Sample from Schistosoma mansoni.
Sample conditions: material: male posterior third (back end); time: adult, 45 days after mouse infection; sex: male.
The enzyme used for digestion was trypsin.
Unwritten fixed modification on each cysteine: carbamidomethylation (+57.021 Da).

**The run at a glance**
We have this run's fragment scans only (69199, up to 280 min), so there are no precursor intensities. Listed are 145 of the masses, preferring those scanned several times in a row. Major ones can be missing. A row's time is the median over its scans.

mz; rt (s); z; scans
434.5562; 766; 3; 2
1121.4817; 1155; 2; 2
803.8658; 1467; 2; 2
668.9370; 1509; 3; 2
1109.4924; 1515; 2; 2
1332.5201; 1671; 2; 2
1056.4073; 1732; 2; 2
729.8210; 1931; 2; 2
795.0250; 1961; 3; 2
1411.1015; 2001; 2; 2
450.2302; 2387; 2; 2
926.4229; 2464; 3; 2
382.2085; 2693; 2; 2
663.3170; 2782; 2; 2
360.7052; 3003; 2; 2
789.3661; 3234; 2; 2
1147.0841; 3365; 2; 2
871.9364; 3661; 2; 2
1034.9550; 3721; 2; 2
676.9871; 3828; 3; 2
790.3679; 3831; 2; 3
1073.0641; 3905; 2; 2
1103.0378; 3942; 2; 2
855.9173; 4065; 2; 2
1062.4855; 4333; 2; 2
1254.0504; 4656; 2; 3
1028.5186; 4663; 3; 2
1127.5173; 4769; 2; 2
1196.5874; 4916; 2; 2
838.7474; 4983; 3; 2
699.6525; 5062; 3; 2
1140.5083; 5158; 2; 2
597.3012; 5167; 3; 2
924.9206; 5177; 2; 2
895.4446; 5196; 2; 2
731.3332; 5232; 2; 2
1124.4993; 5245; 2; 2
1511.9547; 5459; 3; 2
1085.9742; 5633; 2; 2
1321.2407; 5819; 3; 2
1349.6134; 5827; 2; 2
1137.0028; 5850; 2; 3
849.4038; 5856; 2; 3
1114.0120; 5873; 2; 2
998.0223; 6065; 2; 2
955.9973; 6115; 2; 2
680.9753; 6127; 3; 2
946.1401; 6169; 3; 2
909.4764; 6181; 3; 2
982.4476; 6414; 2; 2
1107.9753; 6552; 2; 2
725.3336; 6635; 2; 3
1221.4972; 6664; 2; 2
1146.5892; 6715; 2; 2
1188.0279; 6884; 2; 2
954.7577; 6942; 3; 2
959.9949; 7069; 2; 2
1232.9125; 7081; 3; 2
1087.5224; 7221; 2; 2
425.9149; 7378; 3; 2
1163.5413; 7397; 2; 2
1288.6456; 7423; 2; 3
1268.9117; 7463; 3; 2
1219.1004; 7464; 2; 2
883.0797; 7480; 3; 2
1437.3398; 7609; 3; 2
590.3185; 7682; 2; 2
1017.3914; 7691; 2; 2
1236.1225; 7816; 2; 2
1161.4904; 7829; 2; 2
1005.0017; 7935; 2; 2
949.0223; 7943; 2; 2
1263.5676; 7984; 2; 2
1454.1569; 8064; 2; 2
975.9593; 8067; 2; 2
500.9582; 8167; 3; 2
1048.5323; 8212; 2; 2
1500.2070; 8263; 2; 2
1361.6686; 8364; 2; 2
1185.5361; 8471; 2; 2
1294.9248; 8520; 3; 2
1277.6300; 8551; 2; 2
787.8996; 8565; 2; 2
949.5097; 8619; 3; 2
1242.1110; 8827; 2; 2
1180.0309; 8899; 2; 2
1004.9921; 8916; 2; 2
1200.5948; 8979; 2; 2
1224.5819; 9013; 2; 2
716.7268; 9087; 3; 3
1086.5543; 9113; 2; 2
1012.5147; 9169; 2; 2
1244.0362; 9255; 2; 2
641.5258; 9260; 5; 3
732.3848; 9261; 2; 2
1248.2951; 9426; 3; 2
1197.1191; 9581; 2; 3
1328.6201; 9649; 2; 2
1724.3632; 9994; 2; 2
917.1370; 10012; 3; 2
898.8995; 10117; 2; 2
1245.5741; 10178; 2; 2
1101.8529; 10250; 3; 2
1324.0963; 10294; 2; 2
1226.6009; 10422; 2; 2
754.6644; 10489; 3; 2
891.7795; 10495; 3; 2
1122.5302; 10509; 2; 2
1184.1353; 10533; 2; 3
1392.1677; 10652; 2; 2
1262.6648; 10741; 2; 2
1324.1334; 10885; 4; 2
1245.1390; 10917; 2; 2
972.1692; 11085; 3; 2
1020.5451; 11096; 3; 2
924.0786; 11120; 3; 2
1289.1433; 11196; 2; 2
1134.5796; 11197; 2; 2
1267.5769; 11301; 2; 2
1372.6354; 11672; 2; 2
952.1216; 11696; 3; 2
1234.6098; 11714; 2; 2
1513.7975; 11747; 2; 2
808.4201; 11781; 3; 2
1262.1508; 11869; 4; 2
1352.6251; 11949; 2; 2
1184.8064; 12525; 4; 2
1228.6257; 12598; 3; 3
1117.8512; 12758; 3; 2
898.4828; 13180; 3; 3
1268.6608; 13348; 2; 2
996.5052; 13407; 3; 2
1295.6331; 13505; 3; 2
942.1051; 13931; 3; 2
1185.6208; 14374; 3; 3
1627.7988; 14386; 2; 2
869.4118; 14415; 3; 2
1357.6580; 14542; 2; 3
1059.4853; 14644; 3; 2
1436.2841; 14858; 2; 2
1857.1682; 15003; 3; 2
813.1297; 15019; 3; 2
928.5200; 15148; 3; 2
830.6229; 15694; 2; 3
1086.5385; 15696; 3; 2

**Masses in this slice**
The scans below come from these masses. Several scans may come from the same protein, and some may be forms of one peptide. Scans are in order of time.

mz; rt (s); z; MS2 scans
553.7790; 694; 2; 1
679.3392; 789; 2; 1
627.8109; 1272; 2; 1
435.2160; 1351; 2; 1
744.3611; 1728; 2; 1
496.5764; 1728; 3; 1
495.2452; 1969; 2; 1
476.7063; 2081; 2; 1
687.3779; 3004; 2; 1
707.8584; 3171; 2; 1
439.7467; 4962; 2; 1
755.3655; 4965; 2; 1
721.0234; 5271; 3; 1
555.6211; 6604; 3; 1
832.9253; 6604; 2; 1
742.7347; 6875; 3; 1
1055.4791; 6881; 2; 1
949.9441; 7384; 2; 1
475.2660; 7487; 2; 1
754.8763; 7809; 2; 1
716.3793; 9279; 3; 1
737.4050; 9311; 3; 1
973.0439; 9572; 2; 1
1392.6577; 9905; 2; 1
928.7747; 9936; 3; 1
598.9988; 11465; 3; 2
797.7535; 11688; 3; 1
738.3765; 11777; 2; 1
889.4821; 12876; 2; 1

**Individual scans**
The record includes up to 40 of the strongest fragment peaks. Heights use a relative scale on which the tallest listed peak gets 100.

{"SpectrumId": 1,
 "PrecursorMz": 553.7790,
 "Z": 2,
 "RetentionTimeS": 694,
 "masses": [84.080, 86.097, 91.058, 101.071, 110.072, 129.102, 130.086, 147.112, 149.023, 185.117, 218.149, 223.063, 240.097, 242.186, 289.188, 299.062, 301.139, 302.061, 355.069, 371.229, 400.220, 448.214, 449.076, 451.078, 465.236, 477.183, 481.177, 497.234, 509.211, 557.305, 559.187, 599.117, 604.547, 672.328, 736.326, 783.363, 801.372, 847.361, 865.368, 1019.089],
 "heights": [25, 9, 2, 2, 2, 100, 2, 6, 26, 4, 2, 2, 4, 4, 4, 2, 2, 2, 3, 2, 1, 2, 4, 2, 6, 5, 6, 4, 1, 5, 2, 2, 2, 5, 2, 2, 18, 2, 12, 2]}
Marked peaks: 147.112: y1, 218.149: y2, 289.188: y3, 736.326: y7, 865.368: y8, 497.234: y9++, 242.186: b2, 371.229: b3, 129.102: y1-H2O, 130.086: y1-NH3, 400.220: y4-NH3, 557.305: y6-CH4SO, 672.328: y7-CH4SO, 801.372: y8-CH4SO, 847.361: y8-H2O, 465.236: y9-CH4SO++, 84.080: Imm-K-NH3, 86.097: Imm-L/I, 101.071: Imm-Q
Peptide: LKEDGM[+15.9949]QAAK
Est. probability: 99%

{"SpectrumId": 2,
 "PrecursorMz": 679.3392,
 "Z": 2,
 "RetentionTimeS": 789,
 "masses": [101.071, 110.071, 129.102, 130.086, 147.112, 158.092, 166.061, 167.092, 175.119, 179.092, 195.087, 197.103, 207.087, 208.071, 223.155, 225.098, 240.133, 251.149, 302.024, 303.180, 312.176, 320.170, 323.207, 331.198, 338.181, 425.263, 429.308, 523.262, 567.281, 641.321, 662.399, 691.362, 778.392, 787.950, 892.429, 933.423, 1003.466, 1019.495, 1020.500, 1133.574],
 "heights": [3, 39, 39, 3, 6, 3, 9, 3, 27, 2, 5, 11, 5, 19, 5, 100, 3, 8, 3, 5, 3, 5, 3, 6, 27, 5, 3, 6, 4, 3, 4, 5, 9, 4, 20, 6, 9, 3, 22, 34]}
Marked peaks: 175.119: y1, 312.176: y2, 425.263: y3, 691.362: y5, 778.392: y6, 892.429: y7, 1020.500: y8, 1133.574: y9, 225.098: b2, 338.181: b3, 933.423: b8, 158.092: y1-NH3, 1003.466: y8-NH3, 207.087: b2-H2O, 320.170: b3-H2O, 197.103: a2, 223.155: internal-HL-CO, 251.149: internal-HL, 101.071: Imm-Q, 110.071: Imm-H
Peptide: SHLQNSHELHR
Est. probability: 99%

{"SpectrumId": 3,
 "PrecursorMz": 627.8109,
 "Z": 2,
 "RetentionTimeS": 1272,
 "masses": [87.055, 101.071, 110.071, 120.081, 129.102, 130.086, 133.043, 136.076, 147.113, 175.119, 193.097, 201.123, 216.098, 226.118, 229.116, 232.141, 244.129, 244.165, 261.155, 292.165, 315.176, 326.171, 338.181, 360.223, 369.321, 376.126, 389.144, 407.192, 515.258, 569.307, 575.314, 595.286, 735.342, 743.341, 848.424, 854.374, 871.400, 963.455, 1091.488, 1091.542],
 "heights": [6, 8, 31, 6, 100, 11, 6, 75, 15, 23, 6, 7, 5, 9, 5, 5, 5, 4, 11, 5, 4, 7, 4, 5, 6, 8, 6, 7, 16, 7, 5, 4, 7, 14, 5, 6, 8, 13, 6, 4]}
Marked peaks: 147.113: y1, 261.155: y2, 360.223: y3, 575.314: y5, 735.342: y6, 848.424: y7, 963.455: y8, 1091.542: y9, 292.165: b2, 407.192: b3, 129.102: y1-H2O, 130.086: y1-NH3, 244.129: y2-NH3, 1091.488: b9-NH3, 376.126: internal-CSQ, 87.055: Imm-N, 101.071: Imm-Q, 133.043: Imm-C(cam), 136.076: Imm-Y
Peptide: YKDICSQVNK
Est. probability: 99%

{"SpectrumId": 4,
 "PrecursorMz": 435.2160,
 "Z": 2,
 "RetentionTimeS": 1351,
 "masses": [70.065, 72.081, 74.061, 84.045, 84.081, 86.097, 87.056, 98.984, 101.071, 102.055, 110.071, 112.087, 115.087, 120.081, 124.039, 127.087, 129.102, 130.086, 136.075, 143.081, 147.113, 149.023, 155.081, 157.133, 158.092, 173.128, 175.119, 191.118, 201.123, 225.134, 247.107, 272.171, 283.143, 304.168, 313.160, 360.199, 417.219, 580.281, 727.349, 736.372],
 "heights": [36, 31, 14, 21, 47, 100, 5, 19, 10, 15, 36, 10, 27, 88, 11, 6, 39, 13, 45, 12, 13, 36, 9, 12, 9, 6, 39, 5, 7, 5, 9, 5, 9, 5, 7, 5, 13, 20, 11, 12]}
Marked peaks: 175.119: y1, 417.219: y3, 580.281: y4, 727.349: y5, 143.081: b2, 158.092: y1-NH3, 115.087: a2, 84.045: Imm-Q-NH3, 87.056: Imm-N, 101.071: Imm-Q, 112.087: Imm-R-NH3, 120.081: Imm-F, 136.075: Imm-Y
Peptide: AAFYQNR
Est. probability: 99%

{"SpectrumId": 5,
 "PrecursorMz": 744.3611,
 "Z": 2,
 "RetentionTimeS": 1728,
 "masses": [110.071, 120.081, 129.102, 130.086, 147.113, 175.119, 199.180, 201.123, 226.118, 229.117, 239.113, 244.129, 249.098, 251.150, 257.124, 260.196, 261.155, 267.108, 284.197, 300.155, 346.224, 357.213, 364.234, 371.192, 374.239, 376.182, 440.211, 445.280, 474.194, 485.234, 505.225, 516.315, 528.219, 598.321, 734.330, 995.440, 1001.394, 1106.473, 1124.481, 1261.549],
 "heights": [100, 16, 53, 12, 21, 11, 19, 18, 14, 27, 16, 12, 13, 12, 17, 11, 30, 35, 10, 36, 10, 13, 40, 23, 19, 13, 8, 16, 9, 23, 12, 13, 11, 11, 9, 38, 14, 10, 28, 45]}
Marked peaks: 147.113: y1, 261.155: y2, 376.182: y3, 505.225: y4, 734.330: y6, 995.440: y9, 1124.481: y10, 1261.549: y11, 364.234: b3, 129.102: y1-H2O, 130.086: y1-NH3, 244.129: y2-NH3, 1106.473: y10-H2O, 346.224: b3-H2O, 199.180: a2, 239.113: internal-HE-CO, 249.098: internal-HE-H2O, 251.150: internal-IH, 267.108: internal-HE, 110.071: Imm-H, 120.081: Imm-F
Peptide: IIHEGGFTQEDNK
Est. probability: 99%

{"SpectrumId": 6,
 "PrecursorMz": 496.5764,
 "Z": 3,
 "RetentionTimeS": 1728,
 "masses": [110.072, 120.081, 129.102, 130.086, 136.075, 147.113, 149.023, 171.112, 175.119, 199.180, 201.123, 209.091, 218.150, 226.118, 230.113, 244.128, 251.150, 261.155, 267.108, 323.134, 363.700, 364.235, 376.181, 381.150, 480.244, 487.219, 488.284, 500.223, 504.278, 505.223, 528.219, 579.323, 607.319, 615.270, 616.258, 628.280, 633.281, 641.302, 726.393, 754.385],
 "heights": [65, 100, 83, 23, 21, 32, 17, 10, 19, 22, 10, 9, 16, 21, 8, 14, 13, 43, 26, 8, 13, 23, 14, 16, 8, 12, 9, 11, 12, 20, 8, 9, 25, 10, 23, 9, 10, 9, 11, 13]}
The same neutral mass as scan 5, at another charge and at about the same time. Recurring here: scan 5's b3, y1, y2, y3 and y4.
Marked peaks: 147.113: y1, 261.155: y2, 376.181: y3, 505.223: y4, 633.281: y5, 364.235: b3, 607.319: b6, 754.385: b7, 129.102: y1-H2O, 130.086: y1-NH3, 244.128: y2-NH3, 615.270: y5-H2O, 616.258: y5-NH3, 199.180: a2, 579.323: a6, 726.393: a7, 230.113: internal-TQ, 251.150: internal-IH, 267.108: internal-HE, 381.150: internal-HEGG, 110.072: Imm-H, 120.081: Imm-F
Peptide: IIHEGGFTQEDNK
Est. probability: 99%

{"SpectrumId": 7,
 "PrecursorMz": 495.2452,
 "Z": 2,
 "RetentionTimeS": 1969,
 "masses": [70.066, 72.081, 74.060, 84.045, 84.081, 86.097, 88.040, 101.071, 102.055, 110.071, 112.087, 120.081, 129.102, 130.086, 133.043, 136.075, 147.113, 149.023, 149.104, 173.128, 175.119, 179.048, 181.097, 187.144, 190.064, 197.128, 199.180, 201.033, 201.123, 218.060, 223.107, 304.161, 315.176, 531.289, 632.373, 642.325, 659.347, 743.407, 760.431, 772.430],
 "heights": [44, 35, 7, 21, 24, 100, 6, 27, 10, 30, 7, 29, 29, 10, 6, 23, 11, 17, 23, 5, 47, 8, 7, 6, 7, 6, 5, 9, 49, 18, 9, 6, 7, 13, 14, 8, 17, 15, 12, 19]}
Marked peaks: 175.119: y1, 304.161: y2, 531.289: y4, 659.347: y5, 772.430: y6, 218.060: b2, 642.325: y5-NH3, 190.064: a2, 84.045: Imm-E-H2O, 86.097: Imm-L/I, 101.071: Imm-Q, 102.055: Imm-E, 112.087: Imm-R-NH3, 133.043: Imm-C(cam)
Peptide: GCLQNLER
Est. probability: 99%

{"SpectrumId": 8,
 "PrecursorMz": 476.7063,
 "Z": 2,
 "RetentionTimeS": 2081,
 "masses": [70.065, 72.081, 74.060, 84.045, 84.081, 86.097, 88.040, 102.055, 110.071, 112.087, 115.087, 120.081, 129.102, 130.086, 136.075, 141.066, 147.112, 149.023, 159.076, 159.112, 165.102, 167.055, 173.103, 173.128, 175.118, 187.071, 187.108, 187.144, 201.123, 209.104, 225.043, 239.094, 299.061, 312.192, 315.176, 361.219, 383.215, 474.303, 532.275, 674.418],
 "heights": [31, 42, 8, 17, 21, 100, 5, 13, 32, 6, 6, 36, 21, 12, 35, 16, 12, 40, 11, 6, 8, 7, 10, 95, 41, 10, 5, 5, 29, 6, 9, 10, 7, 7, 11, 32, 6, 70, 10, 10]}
Marked peaks: 175.118: y1, 383.215: y3, 88.040: Imm-D, 110.071: Imm-H, 112.087: Imm-R-NH3, 120.081: Imm-F
Peptide: FCFDAHR
Est. probability: 80%

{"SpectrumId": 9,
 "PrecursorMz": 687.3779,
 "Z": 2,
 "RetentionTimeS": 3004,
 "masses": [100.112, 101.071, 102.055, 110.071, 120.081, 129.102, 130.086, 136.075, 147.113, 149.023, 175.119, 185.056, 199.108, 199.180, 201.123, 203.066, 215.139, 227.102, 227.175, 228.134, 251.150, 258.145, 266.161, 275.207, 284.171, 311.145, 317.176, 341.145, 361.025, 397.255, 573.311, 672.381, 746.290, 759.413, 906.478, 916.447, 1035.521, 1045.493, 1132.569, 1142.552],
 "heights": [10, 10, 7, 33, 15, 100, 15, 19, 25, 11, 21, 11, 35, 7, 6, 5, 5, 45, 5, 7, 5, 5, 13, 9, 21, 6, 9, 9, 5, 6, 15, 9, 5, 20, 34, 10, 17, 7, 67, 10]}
Marked peaks: 175.119: y1, 573.311: y5, 672.381: y6, 759.413: y7, 906.478: y8, 1035.521: y9, 1132.569: y10, 258.145: internal-SVA, 101.071: Imm-Q, 102.055: Imm-E, 120.081: Imm-F
Peptide: LKPEFSVAQAQR
Est. probability: 99%
Looks chimeric with: DDPENFEEIHK (2+), giving 147.113: y1, 284.171: y2, 397.255: y3, 916.447: y7, 1045.493: y8, 1142.552: y9

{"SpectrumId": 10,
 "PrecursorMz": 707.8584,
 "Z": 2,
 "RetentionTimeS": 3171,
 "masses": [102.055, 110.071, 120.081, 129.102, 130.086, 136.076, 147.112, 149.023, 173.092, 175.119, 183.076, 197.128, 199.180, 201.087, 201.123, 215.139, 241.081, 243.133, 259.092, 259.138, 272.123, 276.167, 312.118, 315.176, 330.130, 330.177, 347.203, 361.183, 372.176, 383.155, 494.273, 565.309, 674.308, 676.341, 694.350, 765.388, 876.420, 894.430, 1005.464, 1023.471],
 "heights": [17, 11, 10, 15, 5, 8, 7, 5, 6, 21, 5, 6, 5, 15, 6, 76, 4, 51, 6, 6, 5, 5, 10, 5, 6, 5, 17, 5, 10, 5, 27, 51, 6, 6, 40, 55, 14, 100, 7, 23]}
Marked peaks: 175.119: y1, 361.183: y3, 674.308: y6, 199.180: a2, 102.055: Imm-E
Peptide: LLTGEVQPTDGER
Est. probability: 80%
Competing matches: LTLGEVQPTDGER (10%)
The peaks leave doubt about the order of one residue pair.

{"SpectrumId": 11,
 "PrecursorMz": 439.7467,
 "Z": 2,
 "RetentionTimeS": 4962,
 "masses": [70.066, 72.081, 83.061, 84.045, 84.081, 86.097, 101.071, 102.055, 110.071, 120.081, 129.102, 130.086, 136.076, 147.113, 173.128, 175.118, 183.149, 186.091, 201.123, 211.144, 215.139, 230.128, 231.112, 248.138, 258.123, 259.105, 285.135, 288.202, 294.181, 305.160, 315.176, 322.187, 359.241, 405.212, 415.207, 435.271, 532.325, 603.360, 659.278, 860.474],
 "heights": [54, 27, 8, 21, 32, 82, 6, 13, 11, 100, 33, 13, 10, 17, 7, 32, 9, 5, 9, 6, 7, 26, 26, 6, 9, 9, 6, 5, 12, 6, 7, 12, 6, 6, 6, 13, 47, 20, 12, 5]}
Marked peaks: 175.118: y1, 322.187: y2, 435.271: y3, 532.325: y4, 603.360: y5, 305.160: y2-NH3, 258.123: b2-H2O, 259.105: b2-NH3, 101.071: a1, 248.138: a2, 183.149: internal-PL-CO, 211.144: internal-PL, 70.066: Imm-P, 84.045: Imm-Q-NH3, 86.097: Imm-L/I, 120.081: Imm-F
Peptide: QFAPLFR
Est. probability: 99%

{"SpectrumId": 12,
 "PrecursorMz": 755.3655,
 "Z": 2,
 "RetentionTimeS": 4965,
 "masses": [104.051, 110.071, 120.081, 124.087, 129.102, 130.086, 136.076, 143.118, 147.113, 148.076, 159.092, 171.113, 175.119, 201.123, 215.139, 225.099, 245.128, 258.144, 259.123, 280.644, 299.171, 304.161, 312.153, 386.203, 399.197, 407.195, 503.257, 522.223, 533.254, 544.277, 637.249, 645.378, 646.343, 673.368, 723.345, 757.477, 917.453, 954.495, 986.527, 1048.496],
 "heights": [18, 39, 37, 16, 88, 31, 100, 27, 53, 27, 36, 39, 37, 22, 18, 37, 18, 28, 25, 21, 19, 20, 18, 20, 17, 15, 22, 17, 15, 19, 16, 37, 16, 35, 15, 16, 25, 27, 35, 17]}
Marked peaks: 147.113: y1, 533.254: y4, 646.343: y5, 917.453: y8, 1048.496: y9, 171.113: b2, 299.171: b3, 129.102: y1-H2O, 130.086: y1-NH3, 258.144: y2-NH3, 386.203: y3-H2O, 143.118: a2, 104.051: Imm-M, 136.076: Imm-Y
Peptide: VAQYMGDVLEEQK
Est. probability: 99%

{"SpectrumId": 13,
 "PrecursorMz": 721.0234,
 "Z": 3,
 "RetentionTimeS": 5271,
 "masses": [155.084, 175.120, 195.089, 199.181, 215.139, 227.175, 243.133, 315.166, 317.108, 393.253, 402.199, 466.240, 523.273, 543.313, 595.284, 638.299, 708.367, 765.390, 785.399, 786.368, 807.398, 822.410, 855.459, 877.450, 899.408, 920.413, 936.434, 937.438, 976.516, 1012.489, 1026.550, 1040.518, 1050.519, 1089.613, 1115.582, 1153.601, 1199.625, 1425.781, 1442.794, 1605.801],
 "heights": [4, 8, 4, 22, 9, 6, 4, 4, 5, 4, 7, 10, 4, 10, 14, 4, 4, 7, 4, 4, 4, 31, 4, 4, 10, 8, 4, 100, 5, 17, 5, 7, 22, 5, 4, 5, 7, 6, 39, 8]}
Marked peaks: none made
Peptide: unassigned

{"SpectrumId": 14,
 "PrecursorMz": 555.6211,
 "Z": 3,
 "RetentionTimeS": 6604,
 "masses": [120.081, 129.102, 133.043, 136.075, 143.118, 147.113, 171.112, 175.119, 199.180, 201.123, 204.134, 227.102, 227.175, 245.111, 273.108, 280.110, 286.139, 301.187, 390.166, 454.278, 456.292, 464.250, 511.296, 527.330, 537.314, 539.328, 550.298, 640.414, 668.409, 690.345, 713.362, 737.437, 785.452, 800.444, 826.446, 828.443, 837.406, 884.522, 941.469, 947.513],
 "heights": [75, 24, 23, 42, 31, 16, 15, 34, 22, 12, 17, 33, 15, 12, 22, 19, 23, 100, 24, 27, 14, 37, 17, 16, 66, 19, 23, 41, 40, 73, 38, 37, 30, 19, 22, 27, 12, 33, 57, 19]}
Marked peaks: 147.113: y1, 204.134: y2, 301.187: y3, 464.250: y4, 690.345: y6, 837.406: y7, 454.278: b4, 668.409: b6, 828.443: b7, 129.102: y1-H2O, 537.314: b5-H2O, 640.414: a6, 800.444: a7, 227.102: internal-PE, 390.166: internal-PEY, 120.081: Imm-F, 133.043: Imm-C(cam), 136.075: Imm-Y
Peptide: RSPLTICFPEYPGK
Est. probability: 99%

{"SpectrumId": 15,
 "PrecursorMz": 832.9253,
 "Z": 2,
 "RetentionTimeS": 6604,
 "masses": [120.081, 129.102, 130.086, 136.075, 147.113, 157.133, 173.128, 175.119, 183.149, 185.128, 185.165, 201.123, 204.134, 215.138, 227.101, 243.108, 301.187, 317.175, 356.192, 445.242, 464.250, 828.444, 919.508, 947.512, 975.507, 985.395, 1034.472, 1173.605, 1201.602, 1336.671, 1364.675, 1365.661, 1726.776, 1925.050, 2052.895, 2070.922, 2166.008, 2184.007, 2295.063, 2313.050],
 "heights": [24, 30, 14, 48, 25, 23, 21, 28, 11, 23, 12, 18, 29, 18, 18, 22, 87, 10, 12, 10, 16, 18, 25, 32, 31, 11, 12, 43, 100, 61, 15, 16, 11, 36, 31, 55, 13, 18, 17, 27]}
Same neutral mass as scan 14, in a different charge state and at about the same time. Recurring here: scan 14's b7, y1, y2, y3 and y4.
Marked peaks: 147.113: y1, 204.134: y2, 301.187: y3, 464.250: y4, 828.444: b7, 975.507: b8, 1201.602: b10, 1364.675: b11, 129.102: y1-H2O, 130.086: y1-NH3, 947.512: a8, 1173.605: a10, 1336.671: a11, 120.081: Imm-F, 136.075: Imm-Y
Peptide: RSPLTICFPEYPGK
Est. probability: 90%

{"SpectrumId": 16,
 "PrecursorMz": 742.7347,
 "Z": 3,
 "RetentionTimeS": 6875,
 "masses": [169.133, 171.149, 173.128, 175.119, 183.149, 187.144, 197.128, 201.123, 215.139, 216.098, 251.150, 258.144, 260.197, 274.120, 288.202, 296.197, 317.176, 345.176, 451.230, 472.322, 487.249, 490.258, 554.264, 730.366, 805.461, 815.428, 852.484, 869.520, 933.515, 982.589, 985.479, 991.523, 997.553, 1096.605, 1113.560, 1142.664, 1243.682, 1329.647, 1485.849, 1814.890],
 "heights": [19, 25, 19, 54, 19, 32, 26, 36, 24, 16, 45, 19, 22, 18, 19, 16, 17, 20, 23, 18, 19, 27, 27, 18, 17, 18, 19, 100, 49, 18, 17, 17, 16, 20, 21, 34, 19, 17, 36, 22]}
Marked peaks: 175.119: y1, 288.202: y2, 472.322: y4, 805.461: y7, 933.515: y8, 869.520: y8-CH4SO, 1243.682: y11-H2O, 274.120: b2-H2O
Peptide: QYKPVVYSNTIQSM[+15.9949]VAILR
Est. probability: 90%

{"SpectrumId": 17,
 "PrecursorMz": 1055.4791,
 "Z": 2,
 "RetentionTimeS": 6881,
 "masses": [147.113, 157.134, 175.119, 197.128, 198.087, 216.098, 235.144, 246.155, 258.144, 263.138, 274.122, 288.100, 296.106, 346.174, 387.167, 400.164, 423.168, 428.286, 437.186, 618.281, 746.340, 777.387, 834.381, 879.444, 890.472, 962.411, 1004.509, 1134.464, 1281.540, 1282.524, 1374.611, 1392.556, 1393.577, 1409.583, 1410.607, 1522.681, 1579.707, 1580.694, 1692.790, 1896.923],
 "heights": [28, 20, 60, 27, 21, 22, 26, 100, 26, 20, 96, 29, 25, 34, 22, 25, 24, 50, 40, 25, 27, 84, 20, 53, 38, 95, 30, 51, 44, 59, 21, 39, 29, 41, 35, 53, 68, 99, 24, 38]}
Marked peaks: 175.119: y1, 246.155: y2, 618.281: y6, 746.340: y7, 962.411: y9, 1134.464: y11, 1281.540: y12, 1409.583: y13, 1522.681: y14, 1579.707: y15, 1692.790: y16, 1392.556: y13-NH3, 400.164: b4-H2O
Peptide: AMNTLGIQFGDSEQGAEDAR
Est. probability: 99%

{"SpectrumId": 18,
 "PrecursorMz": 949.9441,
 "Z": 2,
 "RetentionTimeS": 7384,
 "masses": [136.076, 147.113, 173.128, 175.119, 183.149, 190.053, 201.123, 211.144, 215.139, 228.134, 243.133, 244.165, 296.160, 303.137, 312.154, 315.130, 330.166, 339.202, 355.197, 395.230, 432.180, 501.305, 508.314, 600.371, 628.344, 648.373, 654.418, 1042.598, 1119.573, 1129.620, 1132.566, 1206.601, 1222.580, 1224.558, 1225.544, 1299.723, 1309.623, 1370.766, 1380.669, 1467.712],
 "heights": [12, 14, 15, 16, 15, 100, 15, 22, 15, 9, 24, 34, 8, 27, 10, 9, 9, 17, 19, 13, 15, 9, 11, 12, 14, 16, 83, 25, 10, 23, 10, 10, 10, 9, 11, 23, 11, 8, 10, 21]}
Marked peaks: 147.113: y1, 244.165: y2, 501.305: y4, 648.373: y5, 1119.573: y9, 1380.669: y12, 1467.712: y13, 190.053: b1, 303.137: b2, 432.180: b3, 355.197: y3-H2O, 312.154: internal-IES-H2O, 330.166: internal-IES
Peptide: [+42.0106]-M[+15.9949]IESSSSGWEVFKEPK
Est. probability: 99%

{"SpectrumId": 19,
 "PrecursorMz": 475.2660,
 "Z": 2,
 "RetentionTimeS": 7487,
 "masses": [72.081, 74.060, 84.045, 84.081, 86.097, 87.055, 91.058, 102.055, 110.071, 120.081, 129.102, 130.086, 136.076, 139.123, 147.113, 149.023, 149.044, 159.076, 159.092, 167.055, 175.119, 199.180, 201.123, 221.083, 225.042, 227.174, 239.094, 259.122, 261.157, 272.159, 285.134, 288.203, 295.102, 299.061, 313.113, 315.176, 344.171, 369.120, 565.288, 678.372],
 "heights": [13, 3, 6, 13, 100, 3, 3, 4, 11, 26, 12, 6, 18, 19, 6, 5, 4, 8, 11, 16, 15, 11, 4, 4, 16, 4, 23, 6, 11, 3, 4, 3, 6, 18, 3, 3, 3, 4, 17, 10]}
Marked peaks: 175.119: y1, 565.288: y4, 678.372: y5, 159.076: b2, 272.159: b3, 344.171: y2-NH3, 199.180: internal-LL-CO, 227.174: internal-LL, 86.097: Imm-L/I, 120.081: Imm-F, 159.092: Imm-W
Peptide: SALLGFWR
Est. probability: 99%

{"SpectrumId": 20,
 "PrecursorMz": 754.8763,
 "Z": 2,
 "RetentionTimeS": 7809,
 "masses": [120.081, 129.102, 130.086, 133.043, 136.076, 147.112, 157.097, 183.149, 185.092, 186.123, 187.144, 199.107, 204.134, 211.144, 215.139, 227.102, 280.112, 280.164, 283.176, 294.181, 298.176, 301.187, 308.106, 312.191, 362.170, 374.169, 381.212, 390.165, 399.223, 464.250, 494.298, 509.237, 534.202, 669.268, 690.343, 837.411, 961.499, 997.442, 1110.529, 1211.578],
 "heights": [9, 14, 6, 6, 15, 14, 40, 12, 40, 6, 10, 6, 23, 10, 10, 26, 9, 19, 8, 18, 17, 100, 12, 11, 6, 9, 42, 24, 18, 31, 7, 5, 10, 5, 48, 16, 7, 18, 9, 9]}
Relative to scan 15, this peptide measures about 156.10 Da lighter. The peaks in common include scan 15's y1, y2, y3 and y4.
Marked peaks: 147.112: y1, 204.134: y2, 301.187: y3, 464.250: y4, 690.343: y6, 837.411: y7, 997.442: y8, 1110.529: y9, 1211.578: y10, 185.092: b2, 298.176: b3, 399.223: b4, 129.102: y1-H2O, 130.086: y1-NH3, 186.123: y2-H2O, 283.176: y3-H2O, 280.164: b3-H2O, 381.212: b4-H2O, 494.298: b5-H2O, 157.097: a2, 183.149: internal-PL-CO, 187.144: internal-LT-CO, 199.107: internal-PE-CO, 211.144: internal-PL, 215.139: internal-LT, 227.102: internal-PE, 280.112: internal-CF-CO, 294.181: internal-PLT-H2O, 308.106: internal-CF, 312.191: internal-PLT, 374.169: internal-FPE, 390.165: internal-PEY, 534.202: internal-CFPE, 120.081: Imm-F, 133.043: Imm-C(cam), 136.076: Imm-Y
Peptide: SPLTICFPEYPGK
Est. probability: 99%

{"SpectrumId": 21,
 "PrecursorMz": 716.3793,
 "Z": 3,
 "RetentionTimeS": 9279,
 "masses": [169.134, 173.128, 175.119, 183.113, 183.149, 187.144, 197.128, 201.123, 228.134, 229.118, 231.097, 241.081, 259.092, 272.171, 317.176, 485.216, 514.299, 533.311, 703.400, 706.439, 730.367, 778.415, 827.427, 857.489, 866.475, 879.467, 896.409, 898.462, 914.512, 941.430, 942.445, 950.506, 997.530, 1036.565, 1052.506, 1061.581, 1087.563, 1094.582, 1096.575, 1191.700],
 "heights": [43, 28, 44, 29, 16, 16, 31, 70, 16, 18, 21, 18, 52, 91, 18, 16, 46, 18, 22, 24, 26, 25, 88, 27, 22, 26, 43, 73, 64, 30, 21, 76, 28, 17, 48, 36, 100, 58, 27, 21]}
Marked peaks: 175.119: y1, 778.415: y7, 879.467: y8, 950.506: y9, 1087.563: y10, 229.118: b2, 201.123: a2
Peptide: EVYNQISLLHATYQALAGR
Est. probability: 90%

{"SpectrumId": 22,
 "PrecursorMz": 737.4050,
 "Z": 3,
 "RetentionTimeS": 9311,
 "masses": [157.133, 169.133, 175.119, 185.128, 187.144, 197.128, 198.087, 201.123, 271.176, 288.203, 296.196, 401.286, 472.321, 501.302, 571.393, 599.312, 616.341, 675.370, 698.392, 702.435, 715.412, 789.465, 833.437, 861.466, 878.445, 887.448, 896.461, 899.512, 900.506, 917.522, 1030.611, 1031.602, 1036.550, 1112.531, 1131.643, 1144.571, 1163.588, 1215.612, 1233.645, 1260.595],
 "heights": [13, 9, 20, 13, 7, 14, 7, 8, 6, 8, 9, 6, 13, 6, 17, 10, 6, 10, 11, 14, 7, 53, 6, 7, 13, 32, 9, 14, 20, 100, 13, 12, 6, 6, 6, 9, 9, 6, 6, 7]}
Against scan 16, this peptide measures about 15.99 Da lighter. The peaks in common include scan 16's y1, y2 and y4. Moved by the same mass: that scan's y7 to 789.465, y8 to 917.522.
Marked peaks: 175.119: y1, 288.203: y2, 401.286: y3, 472.321: y4, 571.393: y5, 702.435: y6, 789.465: y7, 917.522: y8, 1030.611: y9, 1131.643: y10, 616.341: b5, 715.412: b6, 271.176: y2-NH3, 899.512: y8-H2O, 900.506: y8-NH3, 599.312: b5-NH3, 698.392: b6-NH3, 896.461: b16-H2O++, 157.133: internal-AI-CO, 169.133: internal-PV-CO, 185.128: internal-AI, 197.128: internal-PV, 296.196: internal-PVV
Peptide: QYKPVVYSNTIQSMVAILR
Est. probability: 99%

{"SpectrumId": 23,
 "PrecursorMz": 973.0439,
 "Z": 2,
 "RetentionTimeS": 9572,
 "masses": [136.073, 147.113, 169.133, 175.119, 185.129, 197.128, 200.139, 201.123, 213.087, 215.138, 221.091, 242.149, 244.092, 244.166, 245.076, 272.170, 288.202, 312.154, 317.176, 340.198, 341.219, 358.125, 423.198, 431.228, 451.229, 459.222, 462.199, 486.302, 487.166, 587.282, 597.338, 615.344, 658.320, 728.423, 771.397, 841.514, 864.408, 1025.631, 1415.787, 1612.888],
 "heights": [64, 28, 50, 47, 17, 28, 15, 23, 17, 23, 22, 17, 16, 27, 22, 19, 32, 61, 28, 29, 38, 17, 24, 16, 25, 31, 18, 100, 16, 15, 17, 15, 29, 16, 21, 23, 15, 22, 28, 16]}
Marked peaks: 147.113: y1, 486.302: y4, 615.344: y5, 728.423: y6, 841.514: y7, 1025.631: y9, 1415.787: y12, 221.091: b2, 431.228: b4, 597.338: y5-H2O, 312.154: internal-PVD, 340.198: internal-PNK, 459.222: internal-PVDF, 462.199: internal-DFQA, 587.282: internal-PVDFQ, 658.320: internal-PVDFQA, 136.073: Imm-Y
Peptide: YGLPVDFQAILLEPNKK
Est. probability: 99%

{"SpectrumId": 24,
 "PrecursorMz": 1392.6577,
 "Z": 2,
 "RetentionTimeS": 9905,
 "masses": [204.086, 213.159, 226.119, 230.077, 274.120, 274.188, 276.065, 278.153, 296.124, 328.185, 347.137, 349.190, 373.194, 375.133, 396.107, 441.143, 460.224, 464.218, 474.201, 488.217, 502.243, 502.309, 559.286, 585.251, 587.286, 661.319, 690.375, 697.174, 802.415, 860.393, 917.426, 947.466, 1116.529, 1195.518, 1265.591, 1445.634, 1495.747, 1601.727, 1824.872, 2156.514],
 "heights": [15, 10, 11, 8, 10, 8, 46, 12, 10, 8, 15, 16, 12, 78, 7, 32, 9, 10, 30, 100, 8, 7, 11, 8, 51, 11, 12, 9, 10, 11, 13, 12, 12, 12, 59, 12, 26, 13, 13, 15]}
Marked peaks: 278.153: y2, 349.190: y3, 464.218: y4, 690.375: y6, 1265.591: y11, 213.159: b2, 373.194: b3, 488.217: b4, 587.286: b5, 559.286: y5-H2O, 917.426: y8-NH3, 460.224: a4, 328.185: internal-DVI, 347.137: internal-QAM[+15.9949], 375.133: internal-VCD, 474.201: internal-VCDV
Peptide: IVCDVIQAM[+15.9949]EDTKPFSEDLLDAMK
Est. probability: 90%

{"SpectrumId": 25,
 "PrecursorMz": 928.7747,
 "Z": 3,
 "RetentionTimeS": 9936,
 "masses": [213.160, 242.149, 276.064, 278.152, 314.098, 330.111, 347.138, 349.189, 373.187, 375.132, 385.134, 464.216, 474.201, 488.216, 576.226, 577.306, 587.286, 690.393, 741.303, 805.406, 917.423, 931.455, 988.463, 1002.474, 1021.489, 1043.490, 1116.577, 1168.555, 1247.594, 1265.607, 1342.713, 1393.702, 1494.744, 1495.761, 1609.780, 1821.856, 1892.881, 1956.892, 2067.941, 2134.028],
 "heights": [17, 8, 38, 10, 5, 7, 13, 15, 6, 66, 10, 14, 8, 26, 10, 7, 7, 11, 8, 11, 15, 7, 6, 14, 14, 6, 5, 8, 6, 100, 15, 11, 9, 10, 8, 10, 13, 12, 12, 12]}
The same neutral mass as scan 24, in a different charge state. Shared peaks include that scan's b2, b3, b4, b5, y2, y3, y4 and y11.
Marked peaks: 278.152: y2, 349.189: y3, 464.216: y4, 577.306: y5, 690.393: y6, 805.406: y7, 1021.489: y9, 1168.555: y10, 1265.607: y11, 1393.702: y12, 1494.744: y13, 1609.780: y14, 1956.892: y17, 213.160: b2, 373.187: b3, 488.216: b4, 587.286: b5, 917.423: y8-NH3, 1247.594: y11-H2O, 1821.856: y16-CH4SO, 1892.881: y17-CH4SO, 2067.941: y18-NH3, 2134.028: y19-CH4SO, 242.149: internal-IQ, 276.064: internal-CD, 347.138: internal-QAM[+15.9949], 375.132: internal-VCD, 474.201: internal-VCDV, 576.226: internal-PFSED
Peptide: IVCDVIQAM[+15.9949]EDTKPFSEDLLDAMK
Est. probability: 99%

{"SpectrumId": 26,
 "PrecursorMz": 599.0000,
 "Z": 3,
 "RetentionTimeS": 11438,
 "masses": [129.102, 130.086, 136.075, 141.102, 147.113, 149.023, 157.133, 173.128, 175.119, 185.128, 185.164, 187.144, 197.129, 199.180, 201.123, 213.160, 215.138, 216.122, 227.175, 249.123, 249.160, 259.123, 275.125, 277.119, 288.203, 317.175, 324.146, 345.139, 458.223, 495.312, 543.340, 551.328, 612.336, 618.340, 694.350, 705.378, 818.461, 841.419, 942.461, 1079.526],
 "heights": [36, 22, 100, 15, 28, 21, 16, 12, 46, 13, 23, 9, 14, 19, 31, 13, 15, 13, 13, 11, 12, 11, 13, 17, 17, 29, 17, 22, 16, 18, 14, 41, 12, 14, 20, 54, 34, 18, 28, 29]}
Marked peaks: 147.113: y1, 618.340: y5, 705.378: y6, 818.461: y7, 129.102: y1-H2O, 130.086: y1-NH3, 612.336: b6-H2O, 345.139: internal-SEQ, 458.223: internal-ISEQ, 136.075: Imm-Y
Peptide: QTLSSLYAIISEQLTK
Est. probability: 90%

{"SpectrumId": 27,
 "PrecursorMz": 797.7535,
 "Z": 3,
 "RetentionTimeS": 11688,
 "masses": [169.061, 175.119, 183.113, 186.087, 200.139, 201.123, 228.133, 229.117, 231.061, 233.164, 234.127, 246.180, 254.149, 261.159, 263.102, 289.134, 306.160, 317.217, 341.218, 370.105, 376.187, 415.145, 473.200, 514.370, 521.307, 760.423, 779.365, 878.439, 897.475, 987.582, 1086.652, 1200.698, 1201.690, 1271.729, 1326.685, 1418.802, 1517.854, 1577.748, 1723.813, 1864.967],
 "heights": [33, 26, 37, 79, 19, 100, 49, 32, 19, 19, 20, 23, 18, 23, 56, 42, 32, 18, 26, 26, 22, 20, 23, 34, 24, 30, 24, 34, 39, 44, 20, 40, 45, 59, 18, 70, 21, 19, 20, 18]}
Marked peaks: 246.180: y2, 317.217: y3, 760.423: y7, 897.475: y8, 186.087: b2, 201.123: y4-NH3++, 169.061: b2-NH3, 341.218: internal-INL
Peptide: GQINLLADQLDEALHDLNTAVK
Est. probability: 60%

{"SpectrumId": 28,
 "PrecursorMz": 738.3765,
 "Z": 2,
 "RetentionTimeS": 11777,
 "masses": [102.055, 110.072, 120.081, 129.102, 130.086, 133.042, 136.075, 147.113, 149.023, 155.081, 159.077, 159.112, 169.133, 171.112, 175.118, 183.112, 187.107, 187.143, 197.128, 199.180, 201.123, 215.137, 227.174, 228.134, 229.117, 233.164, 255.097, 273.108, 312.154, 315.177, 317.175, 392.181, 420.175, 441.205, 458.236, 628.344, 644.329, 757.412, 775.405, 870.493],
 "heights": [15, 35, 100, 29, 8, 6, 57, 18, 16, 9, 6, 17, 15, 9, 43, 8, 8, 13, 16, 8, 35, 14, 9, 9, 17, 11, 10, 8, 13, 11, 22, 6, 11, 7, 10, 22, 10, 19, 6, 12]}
Marked peaks: 175.118: y1, 458.236: y4, 644.329: y6, 757.412: y7, 870.493: y8, 273.108: b2, 420.175: b3, 441.205: y4-NH3, 255.097: b2-H2O, 392.181: a3, 102.055: Imm-E, 120.081: Imm-F
Peptide: [+42.0106]-TEFWIISVPGER
Est. probability: 99%

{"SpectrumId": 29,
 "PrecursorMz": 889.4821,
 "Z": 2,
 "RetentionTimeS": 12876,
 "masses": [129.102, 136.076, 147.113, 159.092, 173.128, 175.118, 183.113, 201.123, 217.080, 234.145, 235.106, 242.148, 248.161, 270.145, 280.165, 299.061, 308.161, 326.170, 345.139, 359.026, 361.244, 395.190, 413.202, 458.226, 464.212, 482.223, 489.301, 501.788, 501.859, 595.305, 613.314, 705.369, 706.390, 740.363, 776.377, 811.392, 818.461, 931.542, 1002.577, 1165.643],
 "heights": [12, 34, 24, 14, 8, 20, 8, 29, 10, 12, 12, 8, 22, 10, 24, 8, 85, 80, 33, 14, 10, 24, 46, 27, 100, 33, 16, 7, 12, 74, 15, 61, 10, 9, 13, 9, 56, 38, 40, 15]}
Relative to scan 26, this peptide measures about 17.03 Da lighter. The peaks in common include that scan's y1, y6 and y7.
Marked peaks: 147.113: y1, 248.161: y2, 361.244: y3, 489.301: y4, 705.369: y6, 818.461: y7, 931.542: y8, 1002.577: y9, 501.788: y9++, 1165.643: y10, 326.170: b3, 413.202: b4, 613.314: b6, 776.377: b7, 129.102: y1-H2O, 308.161: b3-H2O, 395.190: b4-H2O, 482.223: b5-H2O, 595.305: b6-H2O, 173.128: internal-LS-CO, 183.113: internal-LS-H2O, 201.123: internal-LS, 217.080: internal-SE, 235.106: internal-YA, 242.148: internal-QL, 345.139: internal-SEQ, 458.226: internal-ISEQ, 136.076: Imm-Y
Peptide: [-17.0265]-QTLSSLYAIISEQLTK
Est. probability: 99%

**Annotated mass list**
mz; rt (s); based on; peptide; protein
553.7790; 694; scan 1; LKEDGM[+15.9949]QAAK; Putative trimeric G-protein alpha o subunit (A0A3Q0KCR4)
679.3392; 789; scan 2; SHLQNSHELHR; DUF4773 domain-containing protein (G4V6V0)
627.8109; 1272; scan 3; YKDICSQVNK; V-type proton ATPase subunit C (A0A3Q0KVA0)
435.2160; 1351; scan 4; AAFYQNR; Putative heat shock protein 70 (Hsp70)-interacting protein (G4VMR7)
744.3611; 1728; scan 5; IIHEGGFTQEDNK; Putative trimeric G-protein alpha o subunit (A0A3Q0KCR4)
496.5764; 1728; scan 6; IIHEGGFTQEDNK; Putative trimeric G-protein alpha o subunit (A0A3Q0KCR4)
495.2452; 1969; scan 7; GCLQNLER; V-type proton ATPase subunit C (A0A3Q0KVA0)
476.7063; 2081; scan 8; FCFDAHR (uncertain); DUF4773 domain-containing protein (G4V6V0), if the peptide is right
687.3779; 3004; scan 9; LKPEFSVAQAQR; Putative heat shock protein 70 (Hsp70)-interacting protein (G4VMR7)
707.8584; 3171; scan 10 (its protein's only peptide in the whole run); LLTGEVQPTDGER (uncertain); ATP-binding cassette sub-family F member 1 (C4QJ35), if the peptide is right (rests on one peptide)
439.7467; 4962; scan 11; QFAPLFR; V-type proton ATPase subunit C (A0A3Q0KVA0)
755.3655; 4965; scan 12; VAQYMGDVLEEQK; V-type proton ATPase subunit C (A0A3Q0KVA0)
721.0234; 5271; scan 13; unassigned; -
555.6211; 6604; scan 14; RSPLTICFPEYPGK; Putative trimeric G-protein alpha o subunit (A0A3Q0KCR4)
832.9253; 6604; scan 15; RSPLTICFPEYPGK; Putative trimeric G-protein alpha o subunit (A0A3Q0KCR4)
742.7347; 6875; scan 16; QYKPVVYSNTIQSM[+15.9949]VAILR; Putative trimeric G-protein alpha o subunit (A0A3Q0KCR4)
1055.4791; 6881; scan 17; AMNTLGIQFGDSEQGAEDAR; Putative trimeric G-protein alpha o subunit (A0A3Q0KCR4)
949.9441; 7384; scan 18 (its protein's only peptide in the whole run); [+42.0106]-M[+15.9949]IESSSSGWEVFKEPK; Putative synaptophysin/synaptoporin (G4VJM9) (rests on one peptide)
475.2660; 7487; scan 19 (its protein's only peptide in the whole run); SALLGFWR; Putative 4.1 G protein (G4VFT3) (rests on one peptide)
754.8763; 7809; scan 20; SPLTICFPEYPGK; Putative trimeric G-protein alpha o subunit (A0A3Q0KCR4)
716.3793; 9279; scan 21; EVYNQISLLHATYQALAGR; Putative heat shock protein 70 (Hsp70)-interacting protein (G4VMR7)
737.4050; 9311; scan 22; QYKPVVYSNTIQSMVAILR; Putative trimeric G-protein alpha o subunit (A0A3Q0KCR4)
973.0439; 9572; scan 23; YGLPVDFQAILLEPNKK; V-type proton ATPase subunit C (A0A3Q0KVA0)
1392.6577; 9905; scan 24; IVCDVIQAM[+15.9949]EDTKPFSEDLLDAMK; Putative trimeric G-protein alpha o subunit (A0A3Q0KCR4)
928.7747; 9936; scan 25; IVCDVIQAM[+15.9949]EDTKPFSEDLLDAMK; Putative trimeric G-protein alpha o subunit (A0A3Q0KCR4)
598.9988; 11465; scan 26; QTLSSLYAIISEQLTK; V-type proton ATPase subunit C (A0A3Q0KVA0)
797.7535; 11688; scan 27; GQINLLADQLDEALHDLNTAVK (uncertain); Putative heat shock protein 70 (Hsp70)-interacting protein (G4VMR7), if the peptide is right
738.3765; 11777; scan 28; [+42.0106]-TEFWIISVPGER; V-type proton ATPase subunit C (A0A3Q0KVA0)
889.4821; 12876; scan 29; [-17.0265]-QTLSSLYAIISEQLTK; V-type proton ATPase subunit C (A0A3Q0KVA0)

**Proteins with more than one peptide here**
- Scans 1, 5, 6, 14, 15, 16, 17, 20, 22, 24 and 25: 7 peptides of Putative trimeric G-protein alpha o subunit (A0A3Q0KCR4). These scans cover residues 23-32, 55-130 and 282-295 of its 355 residues.
- Scans 3, 7, 11, 12, 23, 26, 28 and 29: 7 peptides of V-type proton ATPase subunit C (A0A3Q0KVA0). These scans cover residues 2-13, 29-38, 74-86, 118-133, 150-157, 277-283 and 312-328 of its 384 residues.
- Scans 4, 9 and 21: 3 peptides of Putative heat shock protein 70 (Hsp70)-interacting protein (G4VMR7). These scans cover residues 106-112, 397-415 and 503-514 of its 700 residues. Scan 27 may belong here too.